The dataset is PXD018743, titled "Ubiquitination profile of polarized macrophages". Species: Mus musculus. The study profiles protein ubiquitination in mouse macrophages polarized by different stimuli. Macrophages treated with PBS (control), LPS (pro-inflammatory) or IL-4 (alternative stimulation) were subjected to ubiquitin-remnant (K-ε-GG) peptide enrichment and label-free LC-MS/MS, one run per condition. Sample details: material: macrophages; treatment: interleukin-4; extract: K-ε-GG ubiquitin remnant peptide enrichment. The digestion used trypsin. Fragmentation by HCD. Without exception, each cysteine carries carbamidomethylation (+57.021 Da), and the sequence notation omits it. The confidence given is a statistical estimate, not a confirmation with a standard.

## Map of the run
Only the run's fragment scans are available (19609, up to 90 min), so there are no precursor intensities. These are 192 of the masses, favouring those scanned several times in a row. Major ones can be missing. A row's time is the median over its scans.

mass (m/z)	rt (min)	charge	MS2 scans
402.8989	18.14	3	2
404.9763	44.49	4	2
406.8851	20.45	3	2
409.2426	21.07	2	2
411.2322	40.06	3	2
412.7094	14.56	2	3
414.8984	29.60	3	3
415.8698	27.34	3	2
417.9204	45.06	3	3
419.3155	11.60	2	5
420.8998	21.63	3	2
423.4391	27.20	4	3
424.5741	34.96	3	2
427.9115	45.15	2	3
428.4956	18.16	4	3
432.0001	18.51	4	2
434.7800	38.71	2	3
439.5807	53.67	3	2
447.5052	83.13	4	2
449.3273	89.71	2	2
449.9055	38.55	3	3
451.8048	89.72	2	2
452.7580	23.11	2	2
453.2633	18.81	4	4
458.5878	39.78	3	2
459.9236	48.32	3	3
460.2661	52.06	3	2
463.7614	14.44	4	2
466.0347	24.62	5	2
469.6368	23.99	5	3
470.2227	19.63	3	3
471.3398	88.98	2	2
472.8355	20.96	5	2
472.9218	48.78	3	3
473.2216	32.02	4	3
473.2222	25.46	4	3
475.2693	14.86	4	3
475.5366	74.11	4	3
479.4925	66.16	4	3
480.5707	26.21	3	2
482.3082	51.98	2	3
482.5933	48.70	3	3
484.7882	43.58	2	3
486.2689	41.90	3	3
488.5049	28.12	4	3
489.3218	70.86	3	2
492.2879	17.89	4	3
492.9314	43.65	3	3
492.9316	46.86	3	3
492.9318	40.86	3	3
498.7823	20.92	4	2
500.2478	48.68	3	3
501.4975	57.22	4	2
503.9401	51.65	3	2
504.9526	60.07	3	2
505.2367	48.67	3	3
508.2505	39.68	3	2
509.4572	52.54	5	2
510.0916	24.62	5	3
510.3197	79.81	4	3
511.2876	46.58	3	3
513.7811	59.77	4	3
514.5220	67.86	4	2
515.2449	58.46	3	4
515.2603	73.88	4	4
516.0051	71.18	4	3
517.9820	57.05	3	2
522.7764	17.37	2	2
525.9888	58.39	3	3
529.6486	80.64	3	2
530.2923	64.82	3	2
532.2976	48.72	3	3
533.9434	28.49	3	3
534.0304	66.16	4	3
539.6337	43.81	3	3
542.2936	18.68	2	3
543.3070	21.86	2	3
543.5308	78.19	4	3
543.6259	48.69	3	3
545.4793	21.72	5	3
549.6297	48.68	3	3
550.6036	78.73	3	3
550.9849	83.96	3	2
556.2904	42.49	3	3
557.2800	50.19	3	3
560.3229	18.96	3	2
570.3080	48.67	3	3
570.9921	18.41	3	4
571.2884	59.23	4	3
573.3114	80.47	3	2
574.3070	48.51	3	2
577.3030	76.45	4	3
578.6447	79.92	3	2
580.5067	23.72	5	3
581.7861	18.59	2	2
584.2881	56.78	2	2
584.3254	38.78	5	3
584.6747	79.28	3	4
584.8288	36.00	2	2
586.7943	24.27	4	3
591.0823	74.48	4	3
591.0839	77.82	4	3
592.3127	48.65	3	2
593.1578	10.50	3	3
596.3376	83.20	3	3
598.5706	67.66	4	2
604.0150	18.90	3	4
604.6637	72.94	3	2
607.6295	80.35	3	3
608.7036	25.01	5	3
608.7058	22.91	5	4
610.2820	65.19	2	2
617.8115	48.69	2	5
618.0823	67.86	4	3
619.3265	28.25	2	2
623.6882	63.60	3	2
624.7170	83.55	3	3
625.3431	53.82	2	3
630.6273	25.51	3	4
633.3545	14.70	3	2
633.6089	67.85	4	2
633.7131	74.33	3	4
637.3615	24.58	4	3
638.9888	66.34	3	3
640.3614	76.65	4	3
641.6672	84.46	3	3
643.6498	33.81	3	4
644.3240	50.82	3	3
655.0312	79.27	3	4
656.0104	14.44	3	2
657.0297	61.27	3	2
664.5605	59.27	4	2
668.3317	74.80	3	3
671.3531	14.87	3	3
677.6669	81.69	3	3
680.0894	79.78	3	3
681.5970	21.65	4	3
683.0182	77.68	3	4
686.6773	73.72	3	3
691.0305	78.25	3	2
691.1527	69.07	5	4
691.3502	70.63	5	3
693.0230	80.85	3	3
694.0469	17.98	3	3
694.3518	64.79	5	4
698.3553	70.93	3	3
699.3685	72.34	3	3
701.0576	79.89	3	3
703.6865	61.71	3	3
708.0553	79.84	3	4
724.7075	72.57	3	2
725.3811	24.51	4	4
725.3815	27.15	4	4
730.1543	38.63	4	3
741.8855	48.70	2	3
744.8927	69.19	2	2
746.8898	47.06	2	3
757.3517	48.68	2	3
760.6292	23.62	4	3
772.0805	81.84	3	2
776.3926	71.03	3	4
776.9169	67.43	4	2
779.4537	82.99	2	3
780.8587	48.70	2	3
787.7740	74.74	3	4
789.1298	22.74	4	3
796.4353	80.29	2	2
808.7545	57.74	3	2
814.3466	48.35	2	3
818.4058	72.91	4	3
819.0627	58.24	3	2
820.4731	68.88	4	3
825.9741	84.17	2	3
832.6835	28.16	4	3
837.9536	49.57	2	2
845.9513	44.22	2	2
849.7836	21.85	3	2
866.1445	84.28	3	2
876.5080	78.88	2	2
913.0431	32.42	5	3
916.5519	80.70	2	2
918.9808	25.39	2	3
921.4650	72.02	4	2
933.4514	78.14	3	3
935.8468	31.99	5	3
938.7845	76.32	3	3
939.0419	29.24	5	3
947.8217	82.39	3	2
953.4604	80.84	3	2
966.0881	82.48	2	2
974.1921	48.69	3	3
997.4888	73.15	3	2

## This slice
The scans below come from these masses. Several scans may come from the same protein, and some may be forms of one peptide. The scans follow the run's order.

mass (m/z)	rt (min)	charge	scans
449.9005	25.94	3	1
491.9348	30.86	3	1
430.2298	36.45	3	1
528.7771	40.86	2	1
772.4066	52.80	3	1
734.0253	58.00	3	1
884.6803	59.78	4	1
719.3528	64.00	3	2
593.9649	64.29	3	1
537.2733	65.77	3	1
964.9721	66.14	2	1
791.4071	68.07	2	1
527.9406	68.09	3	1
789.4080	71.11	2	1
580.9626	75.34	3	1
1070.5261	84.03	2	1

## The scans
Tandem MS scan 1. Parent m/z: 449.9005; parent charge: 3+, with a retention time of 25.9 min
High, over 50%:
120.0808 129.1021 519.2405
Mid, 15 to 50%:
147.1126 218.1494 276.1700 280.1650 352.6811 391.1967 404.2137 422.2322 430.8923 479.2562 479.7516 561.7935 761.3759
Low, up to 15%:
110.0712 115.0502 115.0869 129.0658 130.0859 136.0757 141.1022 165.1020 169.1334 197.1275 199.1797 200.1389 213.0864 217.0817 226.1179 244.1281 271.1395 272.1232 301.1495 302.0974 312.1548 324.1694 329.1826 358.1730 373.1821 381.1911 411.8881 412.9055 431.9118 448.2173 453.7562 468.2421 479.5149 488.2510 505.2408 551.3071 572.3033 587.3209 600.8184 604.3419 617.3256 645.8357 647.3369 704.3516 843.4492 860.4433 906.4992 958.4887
Matches:
* FKDPVK(gg)DGEAK (prob. 95%)
Source protein: V-type proton ATPase catalytic subunit A (Atp6v1a, P50516)
Fragment matches: 120.0808 (imm F), 129.1021 (y1-H2O), 130.0859 (y1-NH3), 147.1126 (y1), 169.1334 (int(PV-CO)), 197.1275 (int(PV)), 200.1389 (y2-H2O), 213.0864 (int(DP)), 218.1494 (y2), 244.1281 (int(KD)), 276.1700 (b2), 302.0974 (int(DGE)), 312.1548 (int(DPV)), 329.1826 (y3-H2O), 358.1730 (int(K(gg)D)), 373.1821 (b3-H2O), 381.1911 (y6²⁺), 391.1967 (b3), 404.2137 (y4), 479.2562 (y8²⁺), 488.2510 (b4), 519.2405 (y5), 587.3209 (b5), 600.8184 (y10²⁺), 761.3759 (y6), 860.4433 (y7)

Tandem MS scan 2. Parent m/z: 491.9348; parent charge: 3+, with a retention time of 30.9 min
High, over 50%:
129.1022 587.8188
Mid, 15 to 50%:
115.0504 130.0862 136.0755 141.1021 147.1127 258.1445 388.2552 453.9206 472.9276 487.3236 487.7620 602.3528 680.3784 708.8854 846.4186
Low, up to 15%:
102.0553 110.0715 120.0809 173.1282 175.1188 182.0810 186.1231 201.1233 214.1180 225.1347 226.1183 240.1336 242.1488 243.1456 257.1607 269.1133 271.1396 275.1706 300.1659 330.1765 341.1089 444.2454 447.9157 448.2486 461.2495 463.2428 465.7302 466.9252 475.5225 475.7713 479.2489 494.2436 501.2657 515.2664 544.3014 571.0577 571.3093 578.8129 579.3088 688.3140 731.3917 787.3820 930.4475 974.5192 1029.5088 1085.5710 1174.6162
Matches:
* GK(gg)SLKDEDVLQK (prob. 99%)
Source protein: Very-long-chain enoyl-CoA reductase (Tecr, Q9CY27)
Fragment matches: 102.0553 (imm E), 129.1022 (y1-H2O), 130.0862 (y1-NH3), 147.1127 (y1), 257.1607 (y2-H2O), 258.1445 (y2-NH3), 275.1706 (y2), 300.1659 (b2), 388.2552 (y3), 444.2454 (int(SLKD)), 472.9276 (y11³⁺), 479.2489 (y8-NH3²⁺), 487.3236 (y4), 487.7620 (y8²⁺), 494.2436 (b8²⁺), 544.3014 (y9²⁺), 578.8129 (y10-H2O²⁺), 579.3088 (y10-NH3²⁺), 587.8188 (y10²⁺), 602.3528 (y5), 708.8854 (y11²⁺), 731.3917 (y6), 846.4186 (y7), 974.5192 (y8), 1174.6162 (y10)

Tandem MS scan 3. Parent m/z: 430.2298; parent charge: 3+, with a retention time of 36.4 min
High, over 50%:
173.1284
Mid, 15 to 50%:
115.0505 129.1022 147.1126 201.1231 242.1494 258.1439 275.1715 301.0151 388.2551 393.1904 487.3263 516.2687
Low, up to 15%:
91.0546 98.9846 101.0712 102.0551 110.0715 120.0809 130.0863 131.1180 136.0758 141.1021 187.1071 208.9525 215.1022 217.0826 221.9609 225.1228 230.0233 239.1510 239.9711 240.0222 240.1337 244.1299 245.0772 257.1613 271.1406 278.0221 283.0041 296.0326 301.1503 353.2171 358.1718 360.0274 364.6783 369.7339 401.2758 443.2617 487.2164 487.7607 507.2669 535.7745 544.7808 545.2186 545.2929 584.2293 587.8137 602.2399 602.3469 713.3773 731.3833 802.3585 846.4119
Compared with scan 2, this peptide measures about 185.11 Da lighter. Shared peaks include scan 2's y1, y2, y3, y4, y5, y6 and y7.
Matches:
* SLK(gg)DEDVLQK (prob. 99%)
Source protein: Very-long-chain enoyl-CoA reductase (Tecr, Q9CY27)
Fragment matches: 101.0712 (imm Q), 102.0551 (imm E), 129.1022 (y1-H2O), 130.0863 (y1-NH3), 147.1126 (y1), 173.1284 (a2), 187.1071 (int(DV-CO)), 201.1231 (b2), 215.1022 (int(DV)), 217.0826 (int(DE-CO)), 242.1494 (int(LQ)), 245.0772 (int(DE)), 257.1613 (y2-H2O), 258.1439 (y2-NH3), 275.1715 (y2), 358.1718 (int(K(gg)D)), 388.2551 (y3), 443.2617 (b3), 487.2164 (int(K(gg)DE)), 487.3263 (y4), 535.7745 (y8-H2O²⁺), 544.7808 (y8²⁺), 602.2399 (int(K(gg)DED)), 602.3469 (y5), 713.3773 (y6-H2O), 731.3833 (y6), 802.3585 (b6), 846.4119 (y7)

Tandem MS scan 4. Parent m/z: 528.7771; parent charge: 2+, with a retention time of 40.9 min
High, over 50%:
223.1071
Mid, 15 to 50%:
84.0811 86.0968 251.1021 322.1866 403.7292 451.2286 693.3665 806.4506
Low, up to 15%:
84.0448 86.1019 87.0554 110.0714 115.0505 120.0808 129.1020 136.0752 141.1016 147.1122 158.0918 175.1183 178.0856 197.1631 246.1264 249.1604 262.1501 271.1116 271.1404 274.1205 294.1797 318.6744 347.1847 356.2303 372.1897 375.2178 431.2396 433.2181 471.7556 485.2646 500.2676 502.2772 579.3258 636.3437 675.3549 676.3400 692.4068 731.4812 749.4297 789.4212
Matches:
* SYLK(gg)EFR (prob. 99%)
Source protein: Very-long-chain enoyl-CoA reductase (Tecr, Q9CY27)
Fragment matches: 84.0448 (imm E-H2O), 86.0968 (imm L/I), 120.0808 (imm F), 136.0752 (imm Y), 158.0918 (y1-NH3), 175.1183 (y1), 223.1071 (a2), 251.1021 (b2), 322.1866 (y2), 347.1847 (y4²⁺), 356.2303 (int(LK(gg))), 372.1897 (int(K(gg)E)), 403.7292 (y5²⁺), 433.2181 (y3-H2O), 451.2286 (y3), 485.2646 (y6²⁺), 675.3549 (y4-H2O), 676.3400 (y4-NH3), 693.3665 (y4), 789.4212 (y5-NH3), 806.4506 (y5)

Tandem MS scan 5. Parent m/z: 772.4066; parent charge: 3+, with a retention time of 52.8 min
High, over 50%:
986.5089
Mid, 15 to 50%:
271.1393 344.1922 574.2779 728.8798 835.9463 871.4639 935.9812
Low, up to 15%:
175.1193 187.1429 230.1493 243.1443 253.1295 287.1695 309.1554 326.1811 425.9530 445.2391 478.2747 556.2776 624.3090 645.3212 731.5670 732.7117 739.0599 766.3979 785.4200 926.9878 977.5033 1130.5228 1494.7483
Matches:
* TK(gg)TEATIPLVPGRDEDFVGR (prob. 90%)
Source protein: NEDD4 family-interacting protein 1 (Ndfip1, Q8R0W6)
Fragment matches: 175.1193 (y1), 326.1811 (b2-H2O), 344.1922 (b2), 445.2391 (b3), 478.2747 (y4), 556.2776 (b4-H2O), 574.2779 (b4), 645.3212 (b5), 728.8798 (y13²⁺), 766.3979 (parent-H2O³⁺), 785.4200 (y14²⁺), 835.9463 (y15²⁺), 871.4639 (y16²⁺), 926.9878 (y17-H2O²⁺), 935.9812 (y17²⁺), 977.5033 (y18-H2O²⁺), 986.5089 (y18²⁺), 1130.5228 (y10-NH3)

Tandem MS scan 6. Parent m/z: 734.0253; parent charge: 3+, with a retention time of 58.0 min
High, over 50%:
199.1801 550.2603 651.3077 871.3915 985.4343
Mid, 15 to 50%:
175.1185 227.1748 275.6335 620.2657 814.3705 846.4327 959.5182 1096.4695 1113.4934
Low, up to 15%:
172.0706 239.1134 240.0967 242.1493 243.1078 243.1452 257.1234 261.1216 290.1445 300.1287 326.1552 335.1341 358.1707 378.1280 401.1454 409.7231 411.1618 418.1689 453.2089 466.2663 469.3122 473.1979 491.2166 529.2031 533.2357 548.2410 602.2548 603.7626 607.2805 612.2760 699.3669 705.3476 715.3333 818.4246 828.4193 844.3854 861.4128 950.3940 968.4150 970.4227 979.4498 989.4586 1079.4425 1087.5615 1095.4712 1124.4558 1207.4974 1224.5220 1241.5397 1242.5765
Matches:
* LIK(gg)DDFLQQNGYTPYDR (prob. 99%)
Source protein: V-type proton ATPase catalytic subunit A (Atp6v1a, P50516)
Fragment matches: 172.0706 (int(NG)), 175.1185 (y1), 199.1801 (a2), 227.1748 (b2), 242.1493 (int(LQ)), 243.1078 (int(QN)), 257.1234 (int(QQ)), 261.1216 (int(PY)), 275.6335 (y4²⁺), 290.1445 (y2), 300.1287 (int(QNG)), 326.1552 (y5²⁺), 335.1341 (int(NGY)), 358.1707 (int(K(gg)D)), 378.1280 (int(DDF)), 453.2089 (y3), 469.3122 (b3), 473.1979 (int(K(gg)DD)), 533.2357 (y4-NH3), 548.2410 (y9-H2O²⁺), 550.2603 (y4), 612.2760 (y10-H2O²⁺), 620.2657 (int(K(gg)DDF)), 651.3077 (y5), 699.3669 (b5), 814.3705 (y6), 828.4193 (b6-H2O), 846.4327 (b6), 871.3915 (y7), 959.5182 (b7), 968.4150 (y8-NH3), 985.4343 (y8), 1096.4695 (y9-NH3), 1113.4934 (y9), 1224.5220 (y10-NH3), 1241.5397 (y10)

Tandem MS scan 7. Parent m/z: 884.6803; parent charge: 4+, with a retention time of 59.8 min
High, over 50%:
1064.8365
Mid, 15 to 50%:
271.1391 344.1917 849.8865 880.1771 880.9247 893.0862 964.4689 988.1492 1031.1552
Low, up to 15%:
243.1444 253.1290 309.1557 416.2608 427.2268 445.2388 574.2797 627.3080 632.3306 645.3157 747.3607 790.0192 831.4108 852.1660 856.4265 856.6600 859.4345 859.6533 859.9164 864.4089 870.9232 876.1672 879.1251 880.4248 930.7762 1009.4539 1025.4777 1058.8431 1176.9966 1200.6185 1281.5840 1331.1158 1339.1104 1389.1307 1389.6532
Against scan 5, this peptide measures about 1220.49 Da heavier. Shared peaks include that scan's b2, b3, b4 and b5. Shifted by that mass, divided by the ion's charge: that scan's y13²⁺ to 1339.1104 (y23²⁺ here).
Matches:
* TK(gg)TEATIPLVPGRDEDFVGRDDFDDTDQLR (prob. 90%)
Source protein: NEDD4 family-interacting protein 1 (Ndfip1, Q8R0W6)
Fragment matches: 344.1917 (b2), 416.2608 (y3), 427.2268 (b3-H2O), 445.2388 (b3), 574.2797 (b4), 627.3080 (b5-H2O), 632.3306 (y5), 645.3157 (b5), 747.3607 (y6), 790.0192 (y20³⁺), 849.8865 (y14²⁺), 880.1771 (parent-H2O⁴⁺), 880.4248 (parent-NH3⁴⁺), 893.0862 (y23³⁺), 930.7762 (y24³⁺), 964.4689 (y25³⁺), 988.1492 (y26³⁺), 1009.4539 (y8), 1031.1552 (y27³⁺), 1064.8365 (y28³⁺), 1281.5840 (y22-H2O²⁺), 1339.1104 (y23²⁺)

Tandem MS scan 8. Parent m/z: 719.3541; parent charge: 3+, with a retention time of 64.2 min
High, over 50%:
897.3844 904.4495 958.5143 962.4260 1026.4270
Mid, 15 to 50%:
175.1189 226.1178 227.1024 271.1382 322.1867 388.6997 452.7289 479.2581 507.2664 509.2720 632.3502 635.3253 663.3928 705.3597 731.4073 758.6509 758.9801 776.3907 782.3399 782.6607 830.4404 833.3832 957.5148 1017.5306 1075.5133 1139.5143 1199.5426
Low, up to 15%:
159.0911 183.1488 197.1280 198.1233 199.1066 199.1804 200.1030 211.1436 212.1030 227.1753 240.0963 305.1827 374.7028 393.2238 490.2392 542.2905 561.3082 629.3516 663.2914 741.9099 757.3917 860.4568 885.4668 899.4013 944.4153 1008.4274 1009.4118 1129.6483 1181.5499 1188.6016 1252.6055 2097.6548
Matches:
* IK(gg)ADYAQLLEDM(ox)QNAFR (prob. 99%)
Source protein: V-type proton ATPase catalytic subunit A (Atp6v1a, P50516)
Fragment matches: 175.1189 (y1), 199.1804 (int(LL-CO)), 200.1030 (int(AQ)), 227.1753 (int(LL)), 322.1867 (y2), 388.6997 (b6²⁺), 393.2238 (y3), 452.7289 (b7²⁺), 490.2392 (y4-NH3), 507.2664 (y4), 509.2720 (b8²⁺), 542.2905 (b4), 635.3253 (y5), 705.3597 (b5), 776.3907 (b6), 833.3832 (y7-CH4SO), 897.3844 (y7), 904.4495 (b7), 962.4260 (y8-CH4SO), 1008.4274 (y8-H2O), 1009.4118 (y8-NH3), 1017.5306 (b8), 1026.4270 (y8), 1075.5133 (y9-CH4SO), 1139.5143 (y9), 1188.6016 (y10-CH4SO), 1252.6055 (y10)

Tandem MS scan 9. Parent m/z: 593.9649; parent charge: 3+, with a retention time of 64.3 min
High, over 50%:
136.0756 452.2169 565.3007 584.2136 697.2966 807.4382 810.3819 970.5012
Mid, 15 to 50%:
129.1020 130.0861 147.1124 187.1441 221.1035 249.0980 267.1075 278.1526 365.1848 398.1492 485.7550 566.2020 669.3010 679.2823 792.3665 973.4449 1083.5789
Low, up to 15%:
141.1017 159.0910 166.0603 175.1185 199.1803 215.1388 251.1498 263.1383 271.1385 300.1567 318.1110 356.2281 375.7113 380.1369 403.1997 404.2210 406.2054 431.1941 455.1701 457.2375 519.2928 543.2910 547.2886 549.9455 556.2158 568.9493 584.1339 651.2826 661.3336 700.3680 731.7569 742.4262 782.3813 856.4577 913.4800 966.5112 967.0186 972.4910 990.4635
Matches:
* EHMGEILYK(gg)LSSMK (prob. 99%)
Source protein: V-type proton ATPase catalytic subunit A (Atp6v1a, P50516)
Fragment matches: 129.1020 (y1-H2O), 130.0861 (y1-NH3), 136.0756 (imm Y), 147.1124 (y1), 249.0980 (b2-H2O), 267.1075 (b2), 278.1526 (y2), 300.1567 (int(GEI)), 318.1110 (int(MGE)), 356.2281 (int(K(gg)L)), 365.1848 (y3), 380.1369 (b3-H2O), 398.1492 (b3), 404.2210 (y6²⁺), 406.2054 (int(YK(gg))), 431.1941 (int(MGEI)), 452.2169 (y4), 455.1701 (b4), 485.7550 (y7²⁺), 519.2928 (int(LYK(gg))), 547.2886 (y5-H2O), 556.2158 (a5), 565.3007 (y5), 566.2020 (b5-H2O), 584.2136 (b5), 669.3010 (a6), 679.2823 (b6-H2O), 697.2966 (b6), 782.3813 (a7), 792.3665 (b7-H2O), 807.4382 (y6), 810.3819 (b7), 970.5012 (y7), 973.4449 (b8), 1083.5789 (y8)

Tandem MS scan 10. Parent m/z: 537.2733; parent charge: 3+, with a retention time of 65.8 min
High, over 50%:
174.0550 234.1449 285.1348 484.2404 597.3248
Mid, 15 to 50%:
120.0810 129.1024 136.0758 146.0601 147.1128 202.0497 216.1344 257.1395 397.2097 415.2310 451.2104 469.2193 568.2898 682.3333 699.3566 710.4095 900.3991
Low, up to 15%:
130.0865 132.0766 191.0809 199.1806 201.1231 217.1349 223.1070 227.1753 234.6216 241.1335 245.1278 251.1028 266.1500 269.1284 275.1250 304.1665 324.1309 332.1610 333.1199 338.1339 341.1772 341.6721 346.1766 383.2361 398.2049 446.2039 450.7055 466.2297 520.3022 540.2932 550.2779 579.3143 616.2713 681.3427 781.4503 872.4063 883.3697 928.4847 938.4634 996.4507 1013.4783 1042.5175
Matches:
* HFPSVNW(diox)LISYSK (prob. 90%)
Source protein: V-type proton ATPase catalytic subunit A (Atp6v1a, P50516)
Fragment matches: 120.0810 (imm F), 129.1024 (y1-H2O), 130.0865 (y1-NH3), 136.0758 (imm Y), 147.1128 (y1), 199.1806 (int(LI-CO)), 201.1231 (int(IS)), 216.1344 (y2-H2O), 217.1349 (int(FP-CO)), 223.1070 (int(SY-CO)), 227.1753 (int(LI)), 234.1449 (y2), 245.1278 (int(FP)), 251.1028 (int(SY)), 257.1395 (a2), 285.1348 (b2), 304.1665 (int(W(diox)L-CO)), 332.1610 (int(W(diox)L)), 333.1199 (int(NW(diox))), 338.1339 (int(SYS)), 341.6721 (b6²⁺), 397.2097 (y3), 398.2049 (int(PSVN)), 446.2039 (int(NW(diox)L)), 450.7055 (b7²⁺), 451.2104 (b4-H2O), 466.2297 (y4-H2O), 469.2193 (b4), 484.2404 (y4), 540.2932 (a5), 550.2779 (b5-H2O), 568.2898 (b5), 579.3143 (y5-H2O), 597.3248 (y5), 616.2713 (int(PSVNW(diox))), 682.3333 (b6), 710.4095 (y6), 872.4063 (a7), 883.3697 (b7-NH3), 900.3991 (b7), 928.4847 (y7), 996.4507 (b8-NH3), 1013.4783 (b8), 1042.5175 (y8)

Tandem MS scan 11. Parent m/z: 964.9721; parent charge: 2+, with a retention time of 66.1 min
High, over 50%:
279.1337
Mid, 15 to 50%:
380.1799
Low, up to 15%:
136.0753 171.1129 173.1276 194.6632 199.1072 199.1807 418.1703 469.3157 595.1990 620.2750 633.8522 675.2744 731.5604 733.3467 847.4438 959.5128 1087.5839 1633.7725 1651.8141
Compared with scan 6, the neutral mass is about 271.12 Da lighter. Shared peaks include that scan's b3 and b7. Moved by the same mass: scan 6's y4 to 279.1337 (y2 here), y5 to 380.1799 (y3 here).
Matches:
* LIK(gg)DDFLQQNGYTPY (prob. 90%)
Source protein: V-type proton ATPase catalytic subunit A (Atp6v1a, P50516)
Fragment matches: 136.0753 (imm Y), 171.1129 (int(TP-CO)), 199.1072 (int(TP)), 199.1807 (a2), 279.1337 (y2), 380.1799 (y3), 469.3157 (b3), 959.5128 (b7), 1087.5839 (b8), 1633.7725 (b13-NH3)

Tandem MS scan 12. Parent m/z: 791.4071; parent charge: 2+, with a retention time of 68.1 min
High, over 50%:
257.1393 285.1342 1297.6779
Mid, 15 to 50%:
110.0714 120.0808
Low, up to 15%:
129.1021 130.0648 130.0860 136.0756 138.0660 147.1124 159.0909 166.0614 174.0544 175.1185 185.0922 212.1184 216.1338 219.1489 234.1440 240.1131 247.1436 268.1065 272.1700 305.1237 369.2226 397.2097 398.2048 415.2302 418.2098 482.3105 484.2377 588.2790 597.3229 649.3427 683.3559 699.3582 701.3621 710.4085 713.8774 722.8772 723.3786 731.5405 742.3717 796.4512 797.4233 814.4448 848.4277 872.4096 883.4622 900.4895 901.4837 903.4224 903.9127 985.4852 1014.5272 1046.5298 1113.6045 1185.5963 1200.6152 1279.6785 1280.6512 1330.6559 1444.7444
Relative to scan 10, this peptide measures about 28.00 Da lighter. Shared peaks include that scan's b2, y1, y2, y3, y4, y5 and y6. Shifted by that mass: that scan's b7 to 872.4096, b8 to 985.4852, y7 to 900.4895, y8 to 1014.5272.
Matches:
* HFPSVNW(kyn)LISYSK (prob. 90%)
Source protein: V-type proton ATPase catalytic subunit A (Atp6v1a, P50516)
Fragment matches: 110.0714 (imm H), 120.0808 (imm F), 129.1021 (y1-H2O), 130.0860 (y1-NH3), 136.0756 (imm Y), 147.1124 (y1), 159.0909 (imm W), 185.0922 (int(PS)), 216.1338 (y2-H2O), 234.1440 (y2), 257.1393 (a2), 285.1342 (b2), 305.1237 (int(NW(kyn))), 397.2097 (y3), 398.2048 (int(PSVN)), 418.2098 (int(NW(kyn)L)), 484.2377 (y4), 588.2790 (int(PSVNW(kyn))), 597.3229 (y5), 649.3427 (y11²⁺), 701.3621 (int(PSVNW(kyn)L)), 710.4085 (y6), 713.8774 (y12-H2O²⁺), 722.8772 (y12²⁺), 723.3786 (y12²⁺ M+1), 872.4096 (b7), 883.4622 (y7-NH3), 900.4895 (y7), 985.4852 (b8), 1014.5272 (y8), 1113.6045 (y9), 1185.5963 (b10), 1200.6152 (y10), 1279.6785 (y11-H2O), 1280.6512 (y11-NH3), 1297.6779 (y11), 1330.6559 (b11-H2O), 1444.7444 (y12)

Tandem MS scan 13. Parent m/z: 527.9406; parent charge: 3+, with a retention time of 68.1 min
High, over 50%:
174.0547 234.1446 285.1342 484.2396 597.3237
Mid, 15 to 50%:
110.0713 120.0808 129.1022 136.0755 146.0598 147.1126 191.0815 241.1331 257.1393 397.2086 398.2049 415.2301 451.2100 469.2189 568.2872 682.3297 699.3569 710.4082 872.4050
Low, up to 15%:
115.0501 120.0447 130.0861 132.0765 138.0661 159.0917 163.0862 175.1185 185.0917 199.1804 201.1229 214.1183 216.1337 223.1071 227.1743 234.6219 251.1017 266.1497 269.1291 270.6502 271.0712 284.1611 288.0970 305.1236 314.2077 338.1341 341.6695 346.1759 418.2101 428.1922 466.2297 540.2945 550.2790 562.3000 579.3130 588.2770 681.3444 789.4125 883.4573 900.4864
The same neutral mass as scan 12, in a different charge state and at about the same time. Shared peaks include that scan's b7, y1, y2, y3, y4, y5, y6 and y7.
Matches:
* HFPSVNW(kyn)LISYSK (prob. 90%)
Source protein: V-type proton ATPase catalytic subunit A (Atp6v1a, P50516)
Fragment matches: 110.0713 (imm H), 120.0808 (imm F), 129.1022 (y1-H2O), 130.0861 (y1-NH3), 136.0755 (imm Y), 147.1126 (y1), 159.0917 (imm W), 185.0917 (int(PS)), 199.1804 (int(LI-CO)), 201.1229 (int(IS)), 214.1183 (int(VN)), 216.1337 (y2-H2O), 223.1071 (int(SY-CO)), 227.1743 (int(LI)), 234.1446 (y2), 251.1017 (int(SY)), 257.1393 (a2), 266.1497 (int(PSV-H2O)), 284.1611 (int(PSV)), 285.1342 (b2), 305.1236 (int(NW(kyn))), 314.2077 (int(LIS)), 338.1341 (int(SYS)), 341.6695 (b6²⁺), 397.2086 (y3), 398.2049 (int(PSVN)), 418.2101 (int(NW(kyn)L)), 428.1922 (b7-NH3²⁺), 451.2100 (b4-H2O), 466.2297 (y4-H2O), 469.2189 (b4), 484.2396 (y4), 540.2945 (a5), 550.2790 (b5-H2O), 568.2872 (b5), 579.3130 (y5-H2O), 588.2770 (int(PSVNW(kyn))), 597.3237 (y5), 682.3297 (b6), 710.4082 (y6), 872.4050 (b7), 883.4573 (y7-NH3), 900.4864 (y7)

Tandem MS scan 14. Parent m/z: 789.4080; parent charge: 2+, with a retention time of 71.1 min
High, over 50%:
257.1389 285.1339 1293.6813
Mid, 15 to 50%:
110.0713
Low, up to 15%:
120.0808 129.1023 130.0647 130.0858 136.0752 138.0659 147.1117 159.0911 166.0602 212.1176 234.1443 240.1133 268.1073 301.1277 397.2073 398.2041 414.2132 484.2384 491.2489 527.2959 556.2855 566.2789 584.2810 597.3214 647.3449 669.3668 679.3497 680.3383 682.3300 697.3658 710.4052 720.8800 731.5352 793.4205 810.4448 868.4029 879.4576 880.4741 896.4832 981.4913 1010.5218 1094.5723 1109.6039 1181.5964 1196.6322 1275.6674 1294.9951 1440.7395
Against scan 12, the neutral mass is about 4.00 Da lighter. Recurring here: that scan's b2, y1, y2, y3, y4, y5 and y6. Moved by the same mass: scan 12's b7 to 868.4029, b8 to 981.4913, b10 to 1181.5964, y7 to 896.4832, y8 to 1010.5218.
Matches:
* HFPSVNWLISYSK (prob. 99%)
Source protein: V-type proton ATPase catalytic subunit A (Atp6v1a, P50516)
Fragment matches: 110.0713 (imm H), 120.0808 (imm F), 129.1023 (y1-H2O), 130.0858 (y1-NH3), 136.0752 (imm Y), 147.1117 (y1), 159.0911 (imm W), 234.1443 (y2), 257.1389 (a2), 285.1339 (b2), 301.1277 (int(NW)), 397.2073 (y3), 398.2041 (int(PSVN)), 414.2132 (int(NWL)), 484.2384 (y4), 491.2489 (b8²⁺), 527.2959 (int(NWLI)), 584.2810 (int(PSVNW)), 597.3214 (y5), 647.3449 (y11²⁺), 682.3300 (b6), 697.3658 (int(PSVNWL)), 710.4052 (y6), 720.8800 (y12²⁺), 868.4029 (b7), 879.4576 (y7-NH3), 896.4832 (y7), 981.4913 (b8), 1010.5218 (y8), 1094.5723 (b9), 1109.6039 (y9), 1181.5964 (b10), 1196.6322 (y10), 1275.6674 (y11-H2O), 1293.6813 (y11), 1440.7395 (y12)

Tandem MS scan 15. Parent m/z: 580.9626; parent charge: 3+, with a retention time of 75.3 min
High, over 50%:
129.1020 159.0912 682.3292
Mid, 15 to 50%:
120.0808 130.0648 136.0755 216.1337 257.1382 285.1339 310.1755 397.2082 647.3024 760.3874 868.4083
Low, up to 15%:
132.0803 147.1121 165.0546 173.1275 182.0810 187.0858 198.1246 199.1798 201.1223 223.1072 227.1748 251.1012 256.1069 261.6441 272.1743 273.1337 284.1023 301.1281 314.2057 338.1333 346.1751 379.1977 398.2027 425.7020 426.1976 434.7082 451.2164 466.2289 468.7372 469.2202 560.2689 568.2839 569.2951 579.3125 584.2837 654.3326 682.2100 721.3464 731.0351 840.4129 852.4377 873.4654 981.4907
Compared with scan 14, this peptide measures about 163.06 Da heavier. Shared peaks include that scan's b2, b6, b7 and b8. Shifted by that mass: scan 14's y1 to 310.1755 (y2 here), y2 to 397.2082 (y3 here), y3 to 560.2689 (y4 here), y4 to 647.3024 (y5 here), y5 to 760.3874 (y6 here).
Matches:
* HFPSVNWLISYSKY (prob. 99%)
Source protein: V-type proton ATPase catalytic subunit A (Atp6v1a, P50516)
Fragment matches: 120.0808 (imm F), 136.0755 (imm Y), 159.0912 (imm W), 173.1275 (int(IS-CO)), 182.0810 (y1), 198.1246 (int(SK-H2O)), 199.1798 (int(LI-CO)), 201.1223 (int(IS)), 216.1337 (int(SK)), 223.1072 (int(SY-CO)), 227.1748 (int(LI)), 251.1012 (int(SY)), 257.1382 (a2), 273.1337 (int(NW-CO)), 285.1339 (b2), 301.1281 (int(NW)), 310.1755 (y2), 314.2057 (int(LIS)), 338.1333 (int(SYS)), 379.1977 (y3-H2O), 397.2082 (y3), 398.2027 (int(PSVN)), 425.7020 (b7-H2O²⁺), 426.1976 (b7-NH3²⁺), 434.7082 (b7²⁺), 451.2164 (int(ISYS)), 466.2289 (int(SYSK)), 469.2202 (b4), 560.2689 (y4), 568.2839 (b5), 584.2837 (int(PSVNW)), 647.3024 (y5), 654.3326 (a6), 682.3292 (b6), 760.3874 (y6), 840.4129 (a7), 868.4083 (b7), 873.4654 (y7), 981.4907 (b8)

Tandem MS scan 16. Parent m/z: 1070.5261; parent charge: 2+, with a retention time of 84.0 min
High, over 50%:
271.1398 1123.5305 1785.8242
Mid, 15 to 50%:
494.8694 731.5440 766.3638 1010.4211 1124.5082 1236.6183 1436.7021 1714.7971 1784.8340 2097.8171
Compared with scan 8, this peptide measures about 16.00 Da lighter. Moved by the same mass: scan 8's y8 to 1010.4211, y9 to 1123.5305, y10 to 1236.6183.
Matches:
* IK(gg)ADYAQLLEDMQNAFR (prob. 90%)
Source protein: V-type proton ATPase catalytic subunit A (Atp6v1a, P50516)
Fragment matches: 766.3638 (y6), 1010.4211 (y8), 1123.5305 (y9), 1236.6183 (y10), 1784.8340 (y15)

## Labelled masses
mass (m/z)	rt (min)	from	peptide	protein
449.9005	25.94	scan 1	FKDPVK(gg)DGEAK	Atp6v1a
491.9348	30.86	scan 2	GK(gg)SLKDEDVLQK	Tecr
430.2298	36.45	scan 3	SLK(gg)DEDVLQK	Tecr
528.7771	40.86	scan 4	SYLK(gg)EFR	Tecr
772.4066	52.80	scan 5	TK(gg)TEATIPLVPGRDEDFVGR	Ndfip1
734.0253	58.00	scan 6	LIK(gg)DDFLQQNGYTPYDR	Atp6v1a
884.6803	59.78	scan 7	TK(gg)TEATIPLVPGRDEDFVGRDDFDDTDQLR	Ndfip1
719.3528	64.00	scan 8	IK(gg)ADYAQLLEDM(ox)QNAFR	Atp6v1a
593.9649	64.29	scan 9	EHMGEILYK(gg)LSSMK	Atp6v1a
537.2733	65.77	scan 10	HFPSVNW(diox)LISYSK	Atp6v1a
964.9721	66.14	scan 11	LIK(gg)DDFLQQNGYTPY	Atp6v1a
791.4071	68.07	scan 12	HFPSVNW(kyn)LISYSK	Atp6v1a
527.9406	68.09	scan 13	HFPSVNW(kyn)LISYSK	Atp6v1a
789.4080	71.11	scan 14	HFPSVNWLISYSK	Atp6v1a
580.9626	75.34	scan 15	HFPSVNWLISYSKY	Atp6v1a
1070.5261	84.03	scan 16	IK(gg)ADYAQLLEDMQNAFR	Atp6v1a

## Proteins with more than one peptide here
- Scans 1, 6, 8, 9, 10, 11, 12, 13, 14, 15 and 16: 7 peptides of V-type proton ATPase catalytic subunit A (Atp6v1a, P50516). These scans cover residues 444-457, 514-530 and 572-613 of its 617 residues.
- Scans 2, 3 and 4: 3 peptides of Very-long-chain enoyl-CoA reductase (Tecr, Q9CY27). These scans cover residues 56-67 and 288-294 of its 308 residues.
- Scans 5 and 7: 2 peptides of NEDD4 family-interacting protein 1 (Ndfip1, Q8R0W6). These scans cover residues 82-111 of its 221 residues.